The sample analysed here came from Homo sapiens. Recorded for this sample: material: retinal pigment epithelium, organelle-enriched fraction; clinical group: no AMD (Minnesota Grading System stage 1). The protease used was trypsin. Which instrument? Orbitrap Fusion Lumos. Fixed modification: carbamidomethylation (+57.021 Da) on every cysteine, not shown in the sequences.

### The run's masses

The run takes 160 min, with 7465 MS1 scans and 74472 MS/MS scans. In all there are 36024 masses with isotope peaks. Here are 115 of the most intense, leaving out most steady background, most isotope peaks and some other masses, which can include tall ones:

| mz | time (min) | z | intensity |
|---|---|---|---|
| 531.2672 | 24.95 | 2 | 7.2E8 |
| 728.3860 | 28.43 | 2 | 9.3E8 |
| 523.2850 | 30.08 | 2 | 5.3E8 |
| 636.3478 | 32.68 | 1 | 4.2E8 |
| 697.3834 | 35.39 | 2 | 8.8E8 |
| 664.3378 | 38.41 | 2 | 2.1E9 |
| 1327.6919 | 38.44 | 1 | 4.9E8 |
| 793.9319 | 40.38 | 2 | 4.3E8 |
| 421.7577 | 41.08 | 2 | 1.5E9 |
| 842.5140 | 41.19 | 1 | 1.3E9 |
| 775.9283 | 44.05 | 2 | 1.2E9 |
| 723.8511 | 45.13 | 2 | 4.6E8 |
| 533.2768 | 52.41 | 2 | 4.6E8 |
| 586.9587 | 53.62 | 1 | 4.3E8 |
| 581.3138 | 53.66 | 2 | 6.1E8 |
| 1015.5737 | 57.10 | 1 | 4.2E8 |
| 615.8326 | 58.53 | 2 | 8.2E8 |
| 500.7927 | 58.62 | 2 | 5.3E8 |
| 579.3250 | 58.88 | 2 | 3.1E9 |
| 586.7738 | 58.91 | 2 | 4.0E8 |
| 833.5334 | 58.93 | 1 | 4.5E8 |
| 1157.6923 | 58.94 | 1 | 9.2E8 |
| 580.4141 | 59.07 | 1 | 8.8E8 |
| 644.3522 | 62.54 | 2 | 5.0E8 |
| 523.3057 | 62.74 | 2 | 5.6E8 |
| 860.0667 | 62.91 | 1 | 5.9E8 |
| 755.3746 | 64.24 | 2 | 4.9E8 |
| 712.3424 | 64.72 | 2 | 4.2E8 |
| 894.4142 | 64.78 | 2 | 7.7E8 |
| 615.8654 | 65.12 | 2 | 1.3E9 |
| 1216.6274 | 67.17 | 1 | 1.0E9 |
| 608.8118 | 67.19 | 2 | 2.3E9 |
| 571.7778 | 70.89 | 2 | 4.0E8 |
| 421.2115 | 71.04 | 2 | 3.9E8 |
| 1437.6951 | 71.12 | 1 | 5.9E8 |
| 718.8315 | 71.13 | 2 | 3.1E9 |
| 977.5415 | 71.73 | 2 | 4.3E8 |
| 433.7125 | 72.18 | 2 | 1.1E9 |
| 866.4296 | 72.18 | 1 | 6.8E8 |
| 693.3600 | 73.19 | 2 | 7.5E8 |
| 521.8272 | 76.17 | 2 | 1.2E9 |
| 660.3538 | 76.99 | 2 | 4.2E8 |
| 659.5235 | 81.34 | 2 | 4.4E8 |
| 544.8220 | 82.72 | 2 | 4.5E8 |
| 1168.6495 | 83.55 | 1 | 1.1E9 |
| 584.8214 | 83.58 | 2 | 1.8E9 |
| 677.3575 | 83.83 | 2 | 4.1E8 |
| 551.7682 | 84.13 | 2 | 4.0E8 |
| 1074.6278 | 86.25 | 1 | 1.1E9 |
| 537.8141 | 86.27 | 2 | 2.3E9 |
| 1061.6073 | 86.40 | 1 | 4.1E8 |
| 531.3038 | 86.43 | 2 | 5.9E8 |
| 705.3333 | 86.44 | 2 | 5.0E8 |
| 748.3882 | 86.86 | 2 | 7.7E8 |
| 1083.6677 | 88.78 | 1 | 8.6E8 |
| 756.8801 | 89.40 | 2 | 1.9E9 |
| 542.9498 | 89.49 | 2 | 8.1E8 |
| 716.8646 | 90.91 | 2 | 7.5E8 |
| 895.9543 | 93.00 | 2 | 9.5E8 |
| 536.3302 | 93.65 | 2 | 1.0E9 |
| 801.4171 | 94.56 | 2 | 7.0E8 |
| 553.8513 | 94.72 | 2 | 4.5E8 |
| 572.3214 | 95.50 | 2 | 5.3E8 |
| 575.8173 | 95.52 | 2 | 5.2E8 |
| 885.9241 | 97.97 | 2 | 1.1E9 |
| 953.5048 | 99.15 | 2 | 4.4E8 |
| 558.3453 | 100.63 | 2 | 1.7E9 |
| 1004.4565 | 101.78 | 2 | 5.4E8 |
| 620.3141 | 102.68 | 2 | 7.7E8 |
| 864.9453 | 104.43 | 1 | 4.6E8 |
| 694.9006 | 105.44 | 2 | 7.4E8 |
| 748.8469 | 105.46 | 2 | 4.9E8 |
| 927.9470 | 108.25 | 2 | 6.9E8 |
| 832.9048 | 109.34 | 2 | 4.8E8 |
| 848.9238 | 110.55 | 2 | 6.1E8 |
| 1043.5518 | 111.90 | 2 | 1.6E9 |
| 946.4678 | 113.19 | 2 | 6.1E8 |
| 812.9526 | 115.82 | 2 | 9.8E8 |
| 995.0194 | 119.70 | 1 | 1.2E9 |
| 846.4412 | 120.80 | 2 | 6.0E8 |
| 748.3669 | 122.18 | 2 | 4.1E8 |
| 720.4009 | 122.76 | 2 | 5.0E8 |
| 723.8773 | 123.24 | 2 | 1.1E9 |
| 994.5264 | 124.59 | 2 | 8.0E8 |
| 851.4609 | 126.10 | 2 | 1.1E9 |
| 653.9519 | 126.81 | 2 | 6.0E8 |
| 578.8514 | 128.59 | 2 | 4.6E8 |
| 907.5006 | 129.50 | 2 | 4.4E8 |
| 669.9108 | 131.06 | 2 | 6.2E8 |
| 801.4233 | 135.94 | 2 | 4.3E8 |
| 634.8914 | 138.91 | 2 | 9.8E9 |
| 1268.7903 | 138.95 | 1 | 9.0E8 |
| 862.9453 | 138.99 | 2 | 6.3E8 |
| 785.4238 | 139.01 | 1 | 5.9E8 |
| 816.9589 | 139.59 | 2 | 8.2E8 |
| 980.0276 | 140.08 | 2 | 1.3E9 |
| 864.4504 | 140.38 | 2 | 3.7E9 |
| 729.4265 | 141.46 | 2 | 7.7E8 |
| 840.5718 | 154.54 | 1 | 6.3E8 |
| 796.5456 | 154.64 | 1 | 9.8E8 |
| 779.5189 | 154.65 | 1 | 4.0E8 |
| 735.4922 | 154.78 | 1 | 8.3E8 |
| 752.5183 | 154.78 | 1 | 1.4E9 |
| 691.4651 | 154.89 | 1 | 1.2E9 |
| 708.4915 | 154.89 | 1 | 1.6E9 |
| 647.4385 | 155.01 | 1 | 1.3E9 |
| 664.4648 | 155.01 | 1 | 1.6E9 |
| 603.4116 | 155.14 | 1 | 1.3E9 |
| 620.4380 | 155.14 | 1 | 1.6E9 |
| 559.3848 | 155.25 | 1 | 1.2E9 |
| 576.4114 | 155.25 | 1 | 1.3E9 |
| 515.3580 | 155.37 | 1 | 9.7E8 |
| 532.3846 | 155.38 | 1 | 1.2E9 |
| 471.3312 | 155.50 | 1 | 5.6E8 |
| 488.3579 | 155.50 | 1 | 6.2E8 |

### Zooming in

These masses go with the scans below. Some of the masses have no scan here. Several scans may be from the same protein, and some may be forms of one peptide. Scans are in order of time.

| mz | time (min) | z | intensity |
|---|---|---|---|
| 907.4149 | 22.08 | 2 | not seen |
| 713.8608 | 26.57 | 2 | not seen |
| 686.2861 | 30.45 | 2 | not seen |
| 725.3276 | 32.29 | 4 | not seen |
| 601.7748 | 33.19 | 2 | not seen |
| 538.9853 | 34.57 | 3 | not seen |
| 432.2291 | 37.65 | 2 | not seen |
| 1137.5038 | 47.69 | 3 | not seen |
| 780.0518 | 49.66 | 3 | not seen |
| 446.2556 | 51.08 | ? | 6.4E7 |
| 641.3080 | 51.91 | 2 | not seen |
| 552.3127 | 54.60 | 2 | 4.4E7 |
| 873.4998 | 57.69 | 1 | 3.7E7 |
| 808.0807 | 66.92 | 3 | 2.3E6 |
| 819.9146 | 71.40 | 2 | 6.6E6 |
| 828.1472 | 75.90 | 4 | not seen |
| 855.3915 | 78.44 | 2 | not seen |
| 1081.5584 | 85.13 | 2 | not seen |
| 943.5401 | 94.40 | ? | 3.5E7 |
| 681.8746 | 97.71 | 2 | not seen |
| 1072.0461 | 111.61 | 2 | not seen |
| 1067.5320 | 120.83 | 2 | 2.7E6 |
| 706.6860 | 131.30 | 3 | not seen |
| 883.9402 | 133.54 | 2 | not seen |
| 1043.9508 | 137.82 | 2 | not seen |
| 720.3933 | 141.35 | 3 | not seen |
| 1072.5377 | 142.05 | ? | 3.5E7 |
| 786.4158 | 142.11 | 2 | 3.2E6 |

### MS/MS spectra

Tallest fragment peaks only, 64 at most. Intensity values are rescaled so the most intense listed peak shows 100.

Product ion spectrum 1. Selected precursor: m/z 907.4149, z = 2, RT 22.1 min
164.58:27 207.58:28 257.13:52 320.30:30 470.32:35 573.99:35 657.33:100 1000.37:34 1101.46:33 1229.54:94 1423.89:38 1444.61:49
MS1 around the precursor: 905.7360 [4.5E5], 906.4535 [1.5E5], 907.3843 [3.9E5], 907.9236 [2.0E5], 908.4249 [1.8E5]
Peaks accounted for: 257.13 -> b3 | 657.33 -> y5 | 1101.46 -> y9 | 1229.54 -> y11 | 1444.61 -> y13
Assignment: AGQLSQGAAEEDHGCRK 90%
Source protein: C-type mannose receptor 2 (MRC2, Q9UBG0)

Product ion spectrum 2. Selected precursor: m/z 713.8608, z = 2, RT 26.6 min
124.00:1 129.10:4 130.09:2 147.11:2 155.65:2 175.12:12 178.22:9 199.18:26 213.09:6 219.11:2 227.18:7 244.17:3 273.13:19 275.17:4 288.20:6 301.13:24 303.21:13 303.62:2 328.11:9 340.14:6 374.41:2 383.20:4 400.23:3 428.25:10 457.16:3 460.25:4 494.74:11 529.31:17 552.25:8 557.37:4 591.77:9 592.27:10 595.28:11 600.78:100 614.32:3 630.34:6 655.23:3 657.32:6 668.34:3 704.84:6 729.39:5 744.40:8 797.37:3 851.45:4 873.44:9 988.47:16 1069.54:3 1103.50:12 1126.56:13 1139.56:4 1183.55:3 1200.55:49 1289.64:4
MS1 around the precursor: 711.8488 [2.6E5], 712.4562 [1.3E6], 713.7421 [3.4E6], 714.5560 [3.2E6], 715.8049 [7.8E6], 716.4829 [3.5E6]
Peaks accounted for: 175.12 -> y1 | 199.18 -> a2 | 213.09 -> int. PD | 227.18 -> b2 | 303.21 -> y2 | 328.11 -> int. PDD | 457.16 -> int. PDDE | 494.74 -> y8++ | 529.31 -> y4 | 552.25 -> y9++ | 591.77 -> y10-H2O++ | 592.27 -> y10-NH3++ | 600.78 -> y10++ | 657.32 -> y11++ | 744.40 -> y6 | 797.37 -> b7 | 873.44 -> y7 | 988.47 -> y8 | 1103.50 -> y9 | 1200.55 -> y10
Assignment: LLPDDENTPEKR 99%
Source protein: Recoverin (RCVRN, P35243)

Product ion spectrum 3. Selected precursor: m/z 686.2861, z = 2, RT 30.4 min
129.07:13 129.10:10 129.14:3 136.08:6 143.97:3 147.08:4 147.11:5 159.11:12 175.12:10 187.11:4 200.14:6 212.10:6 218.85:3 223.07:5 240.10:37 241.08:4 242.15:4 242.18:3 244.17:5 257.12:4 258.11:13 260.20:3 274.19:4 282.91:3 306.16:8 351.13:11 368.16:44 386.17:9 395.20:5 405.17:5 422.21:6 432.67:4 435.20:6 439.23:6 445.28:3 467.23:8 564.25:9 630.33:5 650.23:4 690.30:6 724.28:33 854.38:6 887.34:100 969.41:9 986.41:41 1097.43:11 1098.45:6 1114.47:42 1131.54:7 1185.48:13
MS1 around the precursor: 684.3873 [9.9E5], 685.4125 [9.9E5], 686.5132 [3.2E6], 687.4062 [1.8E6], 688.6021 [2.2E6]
Peaks accounted for: 136.08 -> imm(Y) | 175.12 -> y1 | 240.10 -> b2-H2O | 241.08 -> b2-NH3 | 257.12 -> int. QQ | 258.11 -> b2 | 306.16 -> y2 | 368.16 -> b3-H2O | 386.17 -> b3 | 435.20 -> y3 | 467.23 -> b4-H2O | 564.25 -> y4 | 724.28 -> y5 | 887.34 -> y6 | 986.41 -> y7 | 1097.43 -> y8-NH3 | 1114.47 -> y8
Assignment: EQQVYCEEMR 99%
Source protein: Mitofusin-2 (MFN2, O95140)

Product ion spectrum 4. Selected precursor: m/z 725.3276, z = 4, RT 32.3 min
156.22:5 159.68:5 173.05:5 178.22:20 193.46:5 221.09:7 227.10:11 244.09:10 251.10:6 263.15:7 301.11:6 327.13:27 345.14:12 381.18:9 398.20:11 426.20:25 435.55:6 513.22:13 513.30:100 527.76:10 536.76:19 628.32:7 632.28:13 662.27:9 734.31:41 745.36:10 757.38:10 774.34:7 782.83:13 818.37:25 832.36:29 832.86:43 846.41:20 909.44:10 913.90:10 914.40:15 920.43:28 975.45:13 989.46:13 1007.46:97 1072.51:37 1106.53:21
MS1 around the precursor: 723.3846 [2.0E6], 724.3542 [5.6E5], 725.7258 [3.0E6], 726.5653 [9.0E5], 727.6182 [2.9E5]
Peaks accounted for: 221.09 -> b2 | 527.76 -> y9-H2O++ | 536.76 -> y9++ | 632.28 -> y5 | 662.27 -> b12++ | 734.31 -> b14++ | 745.36 -> y6 | 782.83 -> b15++ | 832.36 -> b16++ | 832.86 -> b16++ M+1 | 846.41 -> y7 | 913.90 -> b17++ | 914.40 -> b17++ M+1 | 975.45 -> y8 | 1072.51 -> y9
Assignment: YGEGGHYHAHVDSGPVYPETICSHTK 90%
Source protein: Transmembrane prolyl 4-hydroxylase (P4HTM, Q9NXG6)
Looks chimeric with: GDATVSYEDPPTAK [z=2] - 244.09 -> b3 | 345.14 -> b4 | 513.30 -> y5 | 920.43 -> y8 | 1007.46 -> y9 | 1106.53 -> y10

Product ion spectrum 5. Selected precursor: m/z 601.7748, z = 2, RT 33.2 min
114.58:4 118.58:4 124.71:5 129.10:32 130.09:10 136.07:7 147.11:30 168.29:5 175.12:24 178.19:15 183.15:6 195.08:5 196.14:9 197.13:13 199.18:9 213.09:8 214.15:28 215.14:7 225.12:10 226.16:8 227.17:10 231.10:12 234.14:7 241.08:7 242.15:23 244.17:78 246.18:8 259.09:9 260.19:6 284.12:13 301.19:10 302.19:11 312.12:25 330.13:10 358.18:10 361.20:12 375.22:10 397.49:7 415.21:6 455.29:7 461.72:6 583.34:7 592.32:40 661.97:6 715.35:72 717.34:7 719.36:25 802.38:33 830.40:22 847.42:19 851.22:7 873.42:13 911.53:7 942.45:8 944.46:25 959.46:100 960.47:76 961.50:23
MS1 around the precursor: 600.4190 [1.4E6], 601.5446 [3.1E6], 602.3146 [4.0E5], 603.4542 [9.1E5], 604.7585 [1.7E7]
Peaks accounted for: 175.12 -> y1 | 231.10 -> a2 | 241.08 -> b2-H2O | 259.09 -> b2 | 312.12 -> b3-H2O | 330.13 -> b3 | 358.18 -> y6++ | 361.20 -> y2 | 715.35 -> y6 | 802.38 -> y7 | 873.42 -> y8 | 944.46 -> y9
Assignment: EEAASPAGEWR 99%
Source protein: Metal transporter CNNM3 (CNNM3, Q8NE01)

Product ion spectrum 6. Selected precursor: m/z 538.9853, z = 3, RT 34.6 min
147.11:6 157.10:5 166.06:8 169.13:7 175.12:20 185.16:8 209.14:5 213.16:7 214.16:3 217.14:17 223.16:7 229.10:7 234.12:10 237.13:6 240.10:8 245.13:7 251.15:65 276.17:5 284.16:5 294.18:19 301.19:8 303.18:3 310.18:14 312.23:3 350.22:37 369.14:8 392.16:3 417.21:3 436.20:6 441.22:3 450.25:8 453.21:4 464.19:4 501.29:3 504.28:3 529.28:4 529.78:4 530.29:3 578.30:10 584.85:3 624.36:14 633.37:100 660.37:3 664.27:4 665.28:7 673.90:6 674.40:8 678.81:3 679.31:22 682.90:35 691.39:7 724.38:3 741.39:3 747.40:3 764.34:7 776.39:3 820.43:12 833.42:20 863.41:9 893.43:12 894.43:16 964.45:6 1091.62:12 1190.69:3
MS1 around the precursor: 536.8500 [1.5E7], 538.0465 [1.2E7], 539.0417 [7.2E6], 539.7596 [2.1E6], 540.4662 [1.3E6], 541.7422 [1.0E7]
Peaks accounted for: 175.12 -> y1 | 185.16 -> int. VI-CO | 209.14 -> int. HV-CO | 213.16 -> int. VI | 223.16 -> a2 | 237.13 -> int. HV | 251.15 -> b2 | 284.16 -> int. VPS | 350.22 -> b3 | 501.29 -> y13+++ | 584.85 -> y10++ | 624.36 -> y11-H2O++ | 633.37 -> b6 | 673.90 -> y12-H2O++ | 674.40 -> y12-NH3++ | 682.90 -> y12++ | 724.38 -> y6-NH3 | 741.39 -> y6
Assignment: LHVPSVIKPTRPDR 90%
Source protein: Electrogenic sodium bicarbonate cotransporter 4 (SLC4A5, Q9BY07)

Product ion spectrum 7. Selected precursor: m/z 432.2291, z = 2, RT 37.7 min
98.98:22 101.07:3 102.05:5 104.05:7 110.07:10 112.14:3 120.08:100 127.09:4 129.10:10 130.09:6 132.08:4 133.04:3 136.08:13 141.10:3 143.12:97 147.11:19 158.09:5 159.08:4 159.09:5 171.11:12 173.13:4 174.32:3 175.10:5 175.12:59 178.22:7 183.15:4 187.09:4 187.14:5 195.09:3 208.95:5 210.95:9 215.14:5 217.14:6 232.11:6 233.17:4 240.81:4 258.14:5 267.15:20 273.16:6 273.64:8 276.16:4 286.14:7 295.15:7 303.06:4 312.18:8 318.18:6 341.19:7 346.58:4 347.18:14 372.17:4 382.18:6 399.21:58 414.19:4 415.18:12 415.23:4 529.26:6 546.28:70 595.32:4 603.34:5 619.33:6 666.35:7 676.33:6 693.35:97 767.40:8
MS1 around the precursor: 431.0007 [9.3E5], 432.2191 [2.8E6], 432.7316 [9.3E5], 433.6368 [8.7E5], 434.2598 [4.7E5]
Peaks accounted for: 110.07 -> imm(H) | 120.08 -> imm(F) | 143.12 -> a2 | 158.09 -> y1-NH3 | 171.11 -> b2 | 175.12 -> y1 | 273.64 -> y4++ | 295.15 -> y2-NH3 | 312.18 -> y2 | 318.18 -> b3 | 347.18 -> y5++ | 372.17 -> int. FSH | 382.18 -> y3-NH3 | 399.21 -> y3 | 529.26 -> y4-NH3 | 546.28 -> y4 | 693.35 -> y5
Assignment: GIFFSHR 99%
Source protein: Tryptophan--tRNA ligase, cytoplasmic (WARS1, P23381)

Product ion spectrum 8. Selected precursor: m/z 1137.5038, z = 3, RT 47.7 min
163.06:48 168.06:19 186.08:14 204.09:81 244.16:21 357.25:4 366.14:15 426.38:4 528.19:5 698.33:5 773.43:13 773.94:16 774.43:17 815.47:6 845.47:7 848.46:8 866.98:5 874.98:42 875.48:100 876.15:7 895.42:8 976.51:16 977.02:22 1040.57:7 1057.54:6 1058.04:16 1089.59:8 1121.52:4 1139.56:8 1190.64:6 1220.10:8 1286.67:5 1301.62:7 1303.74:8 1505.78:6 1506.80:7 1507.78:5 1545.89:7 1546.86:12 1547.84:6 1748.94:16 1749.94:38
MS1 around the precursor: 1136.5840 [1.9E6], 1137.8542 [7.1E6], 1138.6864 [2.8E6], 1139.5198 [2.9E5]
Peaks accounted for: 168.06 -> oxonium HexNAc-2H2O | 186.08 -> oxonium HexNAc-H2O | 204.09 -> oxonium HexNAc | 244.16 -> y2 | 357.25 -> y3 | 366.14 -> oxonium HexHexNAc | 528.19 -> oxonium Hex2HexNAc | 773.43 -> Y0++ | 773.94 -> Y0++ M+1 | 774.43 -> y7 | 845.47 -> y8 | 874.98 -> Y1++ | 976.51 -> y9 | 1057.54 -> Y3++ | 1089.59 -> y10 | 1190.64 -> y11 | 1303.74 -> y12 | 1545.89 -> Y0 | 1748.94 -> Y1
Assignment: KN[+1864.6342]LTLMATTSQLPK 90%
Source protein: Lysosomal acid phosphatase (ACP2, P11117)

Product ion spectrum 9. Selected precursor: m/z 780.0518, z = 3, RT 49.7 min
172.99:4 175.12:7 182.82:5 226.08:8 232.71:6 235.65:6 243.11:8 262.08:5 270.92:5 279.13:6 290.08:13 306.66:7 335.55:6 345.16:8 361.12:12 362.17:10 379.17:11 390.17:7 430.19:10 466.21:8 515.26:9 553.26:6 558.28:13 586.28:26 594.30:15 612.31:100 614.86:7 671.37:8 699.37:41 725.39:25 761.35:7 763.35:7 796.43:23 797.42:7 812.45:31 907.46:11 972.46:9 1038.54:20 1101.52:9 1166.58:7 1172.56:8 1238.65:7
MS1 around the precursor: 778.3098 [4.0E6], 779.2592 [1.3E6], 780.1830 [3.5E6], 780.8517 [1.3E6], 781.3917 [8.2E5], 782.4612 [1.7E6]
Peaks accounted for: 243.11 -> int. QN | 262.08 -> int. CE-CO | 290.08 -> int. CE | 306.66 -> y6++ | 361.12 -> int. CEA | 379.17 -> int. PSGH | 466.21 -> int. PSGHS | 515.26 -> y5 | 586.28 -> b6 | 594.30 -> y6-H2O | 612.31 -> y6 | 671.37 -> a7 | 699.37 -> b7 | 725.39 -> y7 | 763.35 -> b14-NH3++ | 796.43 -> y8 | 812.45 -> b8 | 907.46 -> y9-NH3 | 1038.54 -> y10 | 1101.52 -> b10 | 1166.58 -> y11 | 1172.56 -> b11
Assignment: KDDGGIIICEAQNQALPSGHSK 90%
Source protein: Cell adhesion molecule 4 (CADM4, Q8NFZ8)

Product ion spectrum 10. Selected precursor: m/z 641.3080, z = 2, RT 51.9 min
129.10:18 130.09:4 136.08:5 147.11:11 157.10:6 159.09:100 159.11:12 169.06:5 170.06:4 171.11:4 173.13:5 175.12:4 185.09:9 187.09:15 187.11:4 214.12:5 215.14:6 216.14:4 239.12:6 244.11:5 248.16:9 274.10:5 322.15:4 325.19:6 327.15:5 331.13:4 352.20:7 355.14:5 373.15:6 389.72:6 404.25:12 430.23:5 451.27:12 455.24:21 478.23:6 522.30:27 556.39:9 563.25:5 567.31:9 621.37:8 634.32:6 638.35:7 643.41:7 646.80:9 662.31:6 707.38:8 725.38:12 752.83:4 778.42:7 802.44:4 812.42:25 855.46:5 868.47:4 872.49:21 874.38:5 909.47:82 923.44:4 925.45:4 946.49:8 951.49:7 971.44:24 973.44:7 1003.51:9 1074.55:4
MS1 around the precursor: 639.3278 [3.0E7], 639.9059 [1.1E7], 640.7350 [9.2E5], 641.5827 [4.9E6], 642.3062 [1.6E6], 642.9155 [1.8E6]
Peaks accounted for: 129.10 -> y1-H2O | 130.09 -> y1-NH3 | 136.08 -> imm(Y) | 147.11 -> y1 | 157.10 -> int. GV | 159.09 -> imm(W) | 169.06 -> b2-H2O | 185.09 -> int. PS | 244.11 -> int. GW | 248.16 -> y2 | 355.14 -> b3-H2O | 373.15 -> b3 | 404.25 -> y4 | 455.24 -> y9++ | 567.31 -> y5 | 638.35 -> y6 | 725.38 -> y7 | 812.42 -> y8 | 909.47 -> y9
Assignment: EGWPSSAYGVTK 99%
Source protein: Carbonyl reductase [NADPH] 1 (CBR1, P16152)

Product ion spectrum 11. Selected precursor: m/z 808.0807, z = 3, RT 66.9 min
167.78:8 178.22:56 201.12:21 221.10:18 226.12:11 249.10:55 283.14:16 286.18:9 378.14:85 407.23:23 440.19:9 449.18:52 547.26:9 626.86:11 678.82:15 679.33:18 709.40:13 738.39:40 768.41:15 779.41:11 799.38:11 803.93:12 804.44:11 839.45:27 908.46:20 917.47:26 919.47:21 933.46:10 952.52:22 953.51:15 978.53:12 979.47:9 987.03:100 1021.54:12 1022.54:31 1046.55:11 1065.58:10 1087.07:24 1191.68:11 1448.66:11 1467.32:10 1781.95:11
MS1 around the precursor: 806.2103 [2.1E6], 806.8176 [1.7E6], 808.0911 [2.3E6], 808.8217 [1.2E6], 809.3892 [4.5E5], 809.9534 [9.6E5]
Peaks accounted for: none made
Assignment: none found

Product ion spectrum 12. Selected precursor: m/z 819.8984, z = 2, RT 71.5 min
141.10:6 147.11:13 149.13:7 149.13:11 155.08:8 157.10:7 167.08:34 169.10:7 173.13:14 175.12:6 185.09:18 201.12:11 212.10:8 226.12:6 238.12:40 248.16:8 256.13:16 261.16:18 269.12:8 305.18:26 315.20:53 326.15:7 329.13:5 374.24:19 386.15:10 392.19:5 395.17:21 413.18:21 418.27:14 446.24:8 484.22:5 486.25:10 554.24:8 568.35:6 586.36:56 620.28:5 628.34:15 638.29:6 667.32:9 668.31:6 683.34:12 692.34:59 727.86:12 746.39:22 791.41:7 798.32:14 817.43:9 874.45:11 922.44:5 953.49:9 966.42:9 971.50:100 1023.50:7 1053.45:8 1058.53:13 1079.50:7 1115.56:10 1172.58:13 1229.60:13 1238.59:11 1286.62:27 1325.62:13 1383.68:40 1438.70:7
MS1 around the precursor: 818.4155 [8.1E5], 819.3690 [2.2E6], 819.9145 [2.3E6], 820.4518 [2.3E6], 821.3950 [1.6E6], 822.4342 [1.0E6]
Peaks accounted for: 141.10 -> int. AP-CO | 147.11 -> y1 | 155.08 -> int. PG | 157.10 -> a2 | 167.08 -> b2-H2O | 169.10 -> int. AP | 185.09 -> b2 | 212.10 -> int. PGG | 226.12 -> int. APG | 238.12 -> b3-H2O | 248.16 -> y2 | 256.13 -> b3 | 269.12 -> int. PGGG | 305.18 -> y3 | 326.15 -> int. PGGGG | 329.13 -> int. ACP | 386.15 -> int. PGAC | 392.19 -> b5-H2O | 413.18 -> int. PGGGGS | 418.27 -> y4 | 486.25 -> y10++ | 554.24 -> int. PGACPA | 568.35 -> y6-H2O | 586.36 -> y6 | 668.31 -> b9 | 683.34 -> y16-H2O++ | 692.34 -> y16++ | 727.86 -> y17++ | 746.39 -> y7 | 817.43 -> y8 | 874.45 -> y9 | 953.49 -> y10-H2O | 971.50 -> y10 | 1053.45 -> b13 | 1058.53 -> y11 | 1115.56 -> y12 | 1172.58 -> y13 | 1229.60 -> y14 | 1286.62 -> y15 | 1383.68 -> y16
Assignment: PSAPGGGGSPGACPALGTK 99%
Source protein: Reticulon-3 (RTN3, O95197)

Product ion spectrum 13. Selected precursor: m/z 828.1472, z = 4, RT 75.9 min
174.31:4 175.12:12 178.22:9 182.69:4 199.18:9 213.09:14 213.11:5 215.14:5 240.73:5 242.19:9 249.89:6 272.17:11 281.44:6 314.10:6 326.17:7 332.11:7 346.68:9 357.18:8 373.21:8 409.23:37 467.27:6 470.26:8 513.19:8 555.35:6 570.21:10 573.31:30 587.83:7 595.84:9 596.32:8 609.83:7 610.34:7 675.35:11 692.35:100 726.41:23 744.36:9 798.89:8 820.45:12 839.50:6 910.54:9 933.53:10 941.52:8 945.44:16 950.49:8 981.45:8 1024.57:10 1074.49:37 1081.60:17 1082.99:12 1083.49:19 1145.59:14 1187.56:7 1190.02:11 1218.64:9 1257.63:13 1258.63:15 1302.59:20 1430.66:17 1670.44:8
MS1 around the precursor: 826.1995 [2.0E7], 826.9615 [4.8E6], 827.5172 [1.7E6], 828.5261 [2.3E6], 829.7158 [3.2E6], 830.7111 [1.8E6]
Peaks accounted for: 175.12 -> y1 | 213.09 -> int. DP | 242.19 -> int. LK | 272.17 -> y2 | 326.17 -> int. PDL | 346.68 -> y6++ | 409.23 -> y3 | 467.27 -> y8++ | 513.19 -> int. PGEND | 573.31 -> y10++ | 609.83 -> b11++ | 610.34 -> b11++ M+1 | 675.35 -> b12++ | 692.35 -> y6 | 726.41 -> b6 | 820.45 -> y7 | 839.50 -> b7 | 910.54 -> b8 | 933.53 -> y8 | 1024.57 -> b9 | 1074.49 -> b20-NH3++ | 1081.60 -> b10 | 1082.99 -> b20++ | 1083.49 -> b20++ M+1 | 1145.59 -> y10 | 1218.64 -> b11
Assignment: LRDLLDIANGHMMDGPGENDPDLKPADHPR 90%
Source protein: Protein C-mannosyl-transferase DPY19L3 (DPY19L3, Q6ZPD9)
Looks chimeric with: IIQDLENSSTYAFR [z=2] - 470.26 -> b4 | 945.44 -> y8 | 1187.56 -> y10 | 1302.59 -> y11 | 1430.66 -> y12

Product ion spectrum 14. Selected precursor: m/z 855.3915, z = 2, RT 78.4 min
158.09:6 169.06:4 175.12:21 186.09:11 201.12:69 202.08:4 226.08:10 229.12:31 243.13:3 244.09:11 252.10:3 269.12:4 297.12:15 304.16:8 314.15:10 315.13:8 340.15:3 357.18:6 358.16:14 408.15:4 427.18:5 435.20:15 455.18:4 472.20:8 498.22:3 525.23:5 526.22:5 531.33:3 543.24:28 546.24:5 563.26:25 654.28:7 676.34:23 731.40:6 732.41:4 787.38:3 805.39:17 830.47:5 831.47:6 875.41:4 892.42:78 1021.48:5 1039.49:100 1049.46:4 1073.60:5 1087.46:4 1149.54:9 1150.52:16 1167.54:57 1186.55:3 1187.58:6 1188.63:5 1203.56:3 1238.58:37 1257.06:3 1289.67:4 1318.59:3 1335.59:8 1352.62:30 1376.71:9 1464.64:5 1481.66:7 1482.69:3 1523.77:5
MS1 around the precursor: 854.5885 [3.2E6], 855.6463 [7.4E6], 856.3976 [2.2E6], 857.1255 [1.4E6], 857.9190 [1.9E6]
Peaks accounted for: 158.09 -> y1-NH3 | 175.12 -> y1 | 186.09 -> int. NA | 201.12 -> a2 | 226.08 -> int. EN-H2O | 229.12 -> b2 | 243.13 -> int. LE | 244.09 -> int. EN | 297.12 -> int. ENA-H2O | 304.16 -> y2 | 314.15 -> int. NAQ | 315.13 -> int. ENA | 340.15 -> b3-H2O | 357.18 -> int. LEN | 358.16 -> b3 | 435.20 -> y3 | 455.18 -> b4-NH3 | 472.20 -> b4 | 525.23 -> b5-H2O | 526.22 -> b5-NH3 | 543.24 -> b5 | 546.24 -> y4-NH3 | 563.26 -> y4 | 654.28 -> b6-NH3 | 676.34 -> y5 | 787.38 -> y6-H2O | 805.39 -> y6 | 892.42 -> y7 | 1021.48 -> y8-H2O | 1039.49 -> y8 | 1149.54 -> y9-H2O | 1150.52 -> y9-NH3 | 1167.54 -> y9 | 1238.58 -> y10 | 1335.59 -> y11-NH3 | 1352.62 -> y11 | 1464.64 -> y12-NH3 | 1481.66 -> y12
Assignment: DLENAQFSEIQMER 99%
Source protein: Thiol S-methyltransferase TMT1B (TMT1B, Q6UX53)

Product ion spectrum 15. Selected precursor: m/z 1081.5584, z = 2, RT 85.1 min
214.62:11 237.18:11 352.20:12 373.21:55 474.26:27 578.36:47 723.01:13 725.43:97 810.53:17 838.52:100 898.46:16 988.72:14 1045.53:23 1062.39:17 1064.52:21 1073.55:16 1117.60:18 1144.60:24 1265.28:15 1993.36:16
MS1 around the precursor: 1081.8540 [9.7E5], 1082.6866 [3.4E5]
Peaks accounted for: 373.21 -> y3 | 474.26 -> y4 | 898.46 -> y9 | 1045.53 -> y10 | 1117.60 -> b9 | 1144.60 -> y11
Assignment: KLYEEINQVFGNGPVTPEK 90%
Source protein: Cytochrome P450 20A1 (CYP20A1, Q6UW02)

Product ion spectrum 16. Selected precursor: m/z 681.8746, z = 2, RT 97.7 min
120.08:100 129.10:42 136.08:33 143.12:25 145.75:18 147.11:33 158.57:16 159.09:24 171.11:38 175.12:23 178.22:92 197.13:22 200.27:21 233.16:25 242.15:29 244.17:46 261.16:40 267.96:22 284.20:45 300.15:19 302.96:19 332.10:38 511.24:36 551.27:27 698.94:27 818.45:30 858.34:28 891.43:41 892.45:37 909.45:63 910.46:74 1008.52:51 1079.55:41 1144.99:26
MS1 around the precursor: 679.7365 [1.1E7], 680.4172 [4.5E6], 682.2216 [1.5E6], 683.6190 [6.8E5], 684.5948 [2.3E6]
Peaks accounted for: 120.08 -> imm(F) | 129.10 -> y1-H2O | 143.12 -> a2 | 147.11 -> y1 | 171.11 -> b2 | 244.17 -> y2 | 284.20 -> b3 | 551.27 -> y4 | 891.43 -> y8-H2O | 909.45 -> y8 | 1008.52 -> y9 | 1079.55 -> y10
Assignment: AVIAVGSLTCFPK 99%
Source protein: Transmembrane protein 131 (TMEM131, Q92545)

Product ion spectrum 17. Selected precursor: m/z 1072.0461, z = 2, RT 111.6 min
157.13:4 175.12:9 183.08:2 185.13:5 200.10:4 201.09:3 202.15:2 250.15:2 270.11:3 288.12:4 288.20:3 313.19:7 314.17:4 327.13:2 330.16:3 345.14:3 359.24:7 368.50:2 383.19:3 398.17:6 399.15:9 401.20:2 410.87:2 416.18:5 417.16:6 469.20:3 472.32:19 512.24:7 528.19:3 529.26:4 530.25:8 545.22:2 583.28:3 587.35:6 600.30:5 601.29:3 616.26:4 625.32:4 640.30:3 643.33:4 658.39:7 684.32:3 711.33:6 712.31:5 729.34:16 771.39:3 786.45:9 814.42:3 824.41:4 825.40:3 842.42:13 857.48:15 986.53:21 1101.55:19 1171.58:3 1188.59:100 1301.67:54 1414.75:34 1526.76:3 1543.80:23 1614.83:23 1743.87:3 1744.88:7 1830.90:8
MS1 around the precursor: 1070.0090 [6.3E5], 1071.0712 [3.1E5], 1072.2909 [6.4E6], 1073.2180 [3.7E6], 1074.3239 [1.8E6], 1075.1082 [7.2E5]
Peaks accounted for: 157.13 -> a2 | 175.12 -> y1 | 183.08 -> int. EA-H2O | 185.13 -> b2 | 200.10 -> int. AQ | 201.09 -> int. EA | 288.12 -> int. SEA | 288.20 -> y2 | 313.19 -> b3 | 314.17 -> int. AEL | 327.13 -> int. QSE-H2O | 345.14 -> int. QSE | 359.24 -> y3 | 383.19 -> b4-NH3 | 416.18 -> int. AQSE | 417.16 -> int. SEAE | 472.32 -> y4 | 512.24 -> b5-NH3 | 529.26 -> b5 | 583.28 -> b6-NH3 | 587.35 -> y5 | 600.30 -> b6 | 658.39 -> y6 | 711.33 -> b7-H2O | 712.31 -> b7-NH3 | 729.34 -> b7 | 786.45 -> y7 | 824.41 -> b8-H2O | 825.40 -> b8-NH3 | 842.42 -> b8 | 857.48 -> y8 | 986.53 -> y9 | 1101.55 -> y10 | 1188.59 -> y11 | 1301.67 -> y12 | 1414.75 -> y13 | 1526.76 -> y14-NH3 | 1543.80 -> y14 | 1614.83 -> y15 | 1743.87 -> y16 | 1744.88 -> y16 M+1 | 1830.90 -> y17
Assignment: IAQSEAELISDEAQADLALR 99%
Source protein: Unconventional myosin-VI (MYO6, Q9UM54)

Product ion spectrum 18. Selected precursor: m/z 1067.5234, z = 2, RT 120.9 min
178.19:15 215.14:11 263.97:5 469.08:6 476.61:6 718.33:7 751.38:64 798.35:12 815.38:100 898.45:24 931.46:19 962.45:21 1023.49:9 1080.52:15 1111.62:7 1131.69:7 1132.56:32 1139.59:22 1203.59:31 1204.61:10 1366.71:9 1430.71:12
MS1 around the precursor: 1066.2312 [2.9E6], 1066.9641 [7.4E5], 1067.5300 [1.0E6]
Peaks accounted for: 215.14 -> b2 | 718.33 -> y6 | 751.38 -> y14++ | 798.35 -> y7-NH3 | 815.38 -> y7 | 898.45 -> y8-CH4SO | 931.46 -> b9 | 962.45 -> y8 | 1132.56 -> y10 | 1203.59 -> y11 | 1430.71 -> y13
Assignment: TLMSAEANLAGLFPPNGM[+15.9949]QR 90%
Source protein: Lysosomal acid phosphatase (ACP2, P11117)

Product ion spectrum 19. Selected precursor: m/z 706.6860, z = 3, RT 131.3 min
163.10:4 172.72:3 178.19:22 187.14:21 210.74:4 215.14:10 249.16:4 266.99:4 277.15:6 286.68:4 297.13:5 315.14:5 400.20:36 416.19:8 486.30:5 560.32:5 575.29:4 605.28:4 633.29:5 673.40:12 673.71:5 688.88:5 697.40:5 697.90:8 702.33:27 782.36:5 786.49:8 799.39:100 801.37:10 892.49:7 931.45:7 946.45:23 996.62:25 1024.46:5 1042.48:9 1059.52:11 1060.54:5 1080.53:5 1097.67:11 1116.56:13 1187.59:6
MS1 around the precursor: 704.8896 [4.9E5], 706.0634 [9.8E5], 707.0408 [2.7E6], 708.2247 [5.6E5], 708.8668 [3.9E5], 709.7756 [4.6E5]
Compared with scan 18, this peptide measures about 16.00 Da lighter. Shared peaks include scan 18's b2 and b9. Shifted by that mass: that scan's y6 to 702.33, y7 to 799.39, y8 to 946.45, y10 to 1116.56, y11 to 1187.59.
Peaks accounted for: 187.14 -> a2 | 215.14 -> b2 | 400.20 -> y7++ | 605.28 -> y5 | 633.29 -> b6 | 702.33 -> y6 | 782.36 -> y7-NH3 | 799.39 -> y7 | 931.45 -> b9 | 946.45 -> y8 | 1042.48 -> b11-NH3 | 1059.52 -> b11 | 1116.56 -> y10 | 1187.59 -> y11
Assignment: TLMSAEANLAGLFPPNGMQR 90%
Source protein: Lysosomal acid phosphatase (ACP2, P11117)
Looks chimeric with: QWTPLIILANSR [z=2] - 315.14 -> b2 | 416.19 -> b3 | 786.49 -> y7 | 996.62 -> y9 | 1097.67 -> y10

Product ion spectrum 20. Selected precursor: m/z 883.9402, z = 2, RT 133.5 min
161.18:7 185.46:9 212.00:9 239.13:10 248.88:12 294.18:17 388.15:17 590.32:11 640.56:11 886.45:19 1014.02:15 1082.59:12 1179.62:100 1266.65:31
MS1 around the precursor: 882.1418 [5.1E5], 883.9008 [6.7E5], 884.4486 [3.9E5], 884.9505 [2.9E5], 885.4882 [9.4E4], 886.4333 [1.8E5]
Peaks accounted for: 294.18 -> y2 | 388.15 -> b4 | 886.45 -> y7 | 1179.62 -> y10 | 1266.65 -> y11
Assignment: TGNDLSPPVSFNLMFK 90%
Source protein: Glycine--tRNA ligase (GARS1, P41250)

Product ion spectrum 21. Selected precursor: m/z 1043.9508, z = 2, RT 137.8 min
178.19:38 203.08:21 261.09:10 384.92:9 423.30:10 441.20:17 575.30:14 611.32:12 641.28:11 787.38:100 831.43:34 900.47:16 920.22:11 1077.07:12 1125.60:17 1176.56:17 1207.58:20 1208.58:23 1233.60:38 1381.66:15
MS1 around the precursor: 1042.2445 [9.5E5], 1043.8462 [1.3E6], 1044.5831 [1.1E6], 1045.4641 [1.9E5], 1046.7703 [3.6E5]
Peaks accounted for: 203.08 -> b2 | 261.09 -> int. ME | 441.20 -> int. PDID | 575.30 -> y5 | 787.38 -> y7 | 900.47 -> y8 | 1176.56 -> y10 | 1233.60 -> y11
Assignment: MAMEDEFGFEIPDIDAEK 90%
Source protein: Acyl carrier protein, mitochondrial (NDUFAB1, O14561)

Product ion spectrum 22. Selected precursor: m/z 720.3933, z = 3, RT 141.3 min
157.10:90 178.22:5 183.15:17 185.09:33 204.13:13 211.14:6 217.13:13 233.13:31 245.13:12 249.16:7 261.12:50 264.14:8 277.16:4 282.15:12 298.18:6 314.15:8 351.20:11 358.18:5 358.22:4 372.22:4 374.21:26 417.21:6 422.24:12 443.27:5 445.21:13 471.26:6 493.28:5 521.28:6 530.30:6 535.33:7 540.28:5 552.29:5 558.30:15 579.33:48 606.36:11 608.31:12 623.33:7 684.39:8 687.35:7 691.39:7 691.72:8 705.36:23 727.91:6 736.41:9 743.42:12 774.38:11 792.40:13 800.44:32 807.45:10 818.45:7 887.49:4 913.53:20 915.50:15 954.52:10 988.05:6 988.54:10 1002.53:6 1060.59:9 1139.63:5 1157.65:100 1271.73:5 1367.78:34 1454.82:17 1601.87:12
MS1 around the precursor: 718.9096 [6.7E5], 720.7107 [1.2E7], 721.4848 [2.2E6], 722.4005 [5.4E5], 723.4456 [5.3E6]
Peaks accounted for: 157.10 -> a2 | 183.15 -> int. PI-CO | 185.09 -> b2 | 204.13 -> y2 | 211.14 -> int. PI | 217.13 -> int. PF-CO | 233.13 -> int. PY-CO | 245.13 -> int. PF | 249.16 -> int. YI-CO | 261.12 -> int. PY | 264.14 -> b3-H2O | 277.16 -> int. YI | 282.15 -> b3 | 298.18 -> int. SPI | 351.20 -> y3 | 358.18 -> int. PPY | 358.22 -> int. IPF | 372.22 -> y7++ | 374.21 -> int. PYI | 417.21 -> a4 | 422.24 -> y4 | 445.21 -> b4 | 471.26 -> int. PPYI | 521.28 -> int. PYIF | 530.30 -> a5 | 535.33 -> y5 | 540.28 -> b5-H2O | 552.29 -> int. PFLGH | 558.30 -> b5 | 579.33 -> y11++ | 606.36 -> y6 | 608.31 -> int. PYIFS | 623.33 -> int. PFLGHA | 684.39 -> y13++ | 687.35 -> b6-H2O | 691.39 -> y19+++ | 705.36 -> b6 | 727.91 -> y14++ | 743.42 -> y7 | 774.38 -> b7-H2O | 792.40 -> b7 | 800.44 -> y8 | 913.53 -> y9 | 988.05 -> y18++ | 988.54 -> y18++ M+1 | 1002.53 -> b9 | 1060.59 -> y10 | 1157.65 -> y11 | 1367.78 -> y13 | 1454.82 -> y14 | 1601.87 -> y15
Assignment: SPPYIFSPIPFLGHAIAFGK 99%
Source protein: Lanosterol 14-alpha demethylase (CYP51A1, Q16850)

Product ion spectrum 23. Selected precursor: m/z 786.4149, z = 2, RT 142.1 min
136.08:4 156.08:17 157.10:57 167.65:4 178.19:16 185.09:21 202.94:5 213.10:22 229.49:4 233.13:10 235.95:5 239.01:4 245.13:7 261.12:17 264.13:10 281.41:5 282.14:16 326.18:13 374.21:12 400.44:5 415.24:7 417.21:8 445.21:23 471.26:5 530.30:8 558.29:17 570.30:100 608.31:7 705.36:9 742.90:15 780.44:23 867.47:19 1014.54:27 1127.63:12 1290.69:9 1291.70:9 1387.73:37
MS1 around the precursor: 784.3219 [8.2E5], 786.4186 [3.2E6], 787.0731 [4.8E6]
Relative to scan 22, the neutral mass is about 587.34 Da lighter. Recurring here: scan 22's b2, b3, b4, b5 and b6. Shifted by that mass: that scan's y7 to 156.08 (y1 here), y8 to 213.10 (y2 here), y9 to 326.18 (y3 here), y11 to 570.30 (y5 here), y13 to 780.44 (y7 here).
Peaks accounted for: 136.08 -> imm(Y) | 156.08 -> y1 | 157.10 -> a2 | 185.09 -> b2 | 213.10 -> y2 | 233.13 -> int. PY-CO | 245.13 -> int. PF | 261.12 -> int. PY | 264.13 -> b3-H2O | 282.14 -> b3 | 326.18 -> y3 | 374.21 -> int. PYI | 415.24 -> int. PFLG | 445.21 -> b4 | 471.26 -> int. PPYI | 530.30 -> a5 | 558.29 -> b5 | 570.30 -> y5 | 705.36 -> b6 | 742.90 -> y13++ | 780.44 -> y7 | 867.47 -> y8 | 1014.54 -> y9 | 1127.63 -> y10 | 1290.69 -> y11 | 1291.70 -> y11 M+1 | 1387.73 -> y12
Assignment: SPPYIFSPIPFLGH 99%
Source protein: Lanosterol 14-alpha demethylase (CYP51A1, Q16850)

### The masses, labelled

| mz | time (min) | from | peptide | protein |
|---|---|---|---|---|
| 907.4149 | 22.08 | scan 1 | AGQLSQGAAEEDHGCRK | MRC2 |
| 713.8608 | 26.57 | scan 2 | LLPDDENTPEKR | RCVRN |
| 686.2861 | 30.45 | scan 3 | EQQVYCEEMR | MFN2 |
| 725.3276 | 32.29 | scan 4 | YGEGGHYHAHVDSGPVYPETICSHTK | P4HTM |
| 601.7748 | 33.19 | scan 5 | EEAASPAGEWR | CNNM3 |
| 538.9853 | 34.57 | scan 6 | LHVPSVIKPTRPDR | SLC4A5 |
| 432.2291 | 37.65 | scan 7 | GIFFSHR | WARS1 |
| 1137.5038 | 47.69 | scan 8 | KN[+1864.6342]LTLMATTSQLPK | ACP2 |
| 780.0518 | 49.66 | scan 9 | KDDGGIIICEAQNQALPSGHSK | CADM4 |
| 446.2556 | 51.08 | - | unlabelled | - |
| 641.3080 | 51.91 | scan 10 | EGWPSSAYGVTK | CBR1 |
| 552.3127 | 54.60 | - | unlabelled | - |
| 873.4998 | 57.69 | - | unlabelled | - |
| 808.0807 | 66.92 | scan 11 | unlabelled | - |
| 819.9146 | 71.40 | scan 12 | PSAPGGGGSPGACPALGTK | RTN3 |
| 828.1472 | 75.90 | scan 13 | LRDLLDIANGHMMDGPGENDPDLKPADHPR | DPY19L3 |
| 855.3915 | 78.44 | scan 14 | DLENAQFSEIQMER | TMT1B |
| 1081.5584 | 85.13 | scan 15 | KLYEEINQVFGNGPVTPEK | CYP20A1 |
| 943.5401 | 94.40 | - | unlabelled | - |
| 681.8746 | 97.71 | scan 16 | AVIAVGSLTCFPK | TMEM131 |
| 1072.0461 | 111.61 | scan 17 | IAQSEAELISDEAQADLALR | MYO6 |
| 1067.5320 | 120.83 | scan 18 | TLMSAEANLAGLFPPNGM[+15.9949]QR | ACP2 |
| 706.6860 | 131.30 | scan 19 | TLMSAEANLAGLFPPNGMQR | ACP2 |
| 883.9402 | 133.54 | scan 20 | TGNDLSPPVSFNLMFK | GARS1 |
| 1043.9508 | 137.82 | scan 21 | MAMEDEFGFEIPDIDAEK | NDUFAB1 |
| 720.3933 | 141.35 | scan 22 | SPPYIFSPIPFLGHAIAFGK | CYP51A1 |
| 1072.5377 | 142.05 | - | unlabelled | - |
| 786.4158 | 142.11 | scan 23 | SPPYIFSPIPFLGH | CYP51A1 |

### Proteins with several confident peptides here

- Scans 8, 18 and 19: 2 peptides of Lysosomal acid phosphatase (ACP2, P11117). These scans cover residues 110-129 and 266-279 of its 423 residues.
- Scans 22 and 23: 2 peptides of Lanosterol 14-alpha demethylase (CYP51A1, Q16850). These scans cover residues 66-85 of its 509 residues.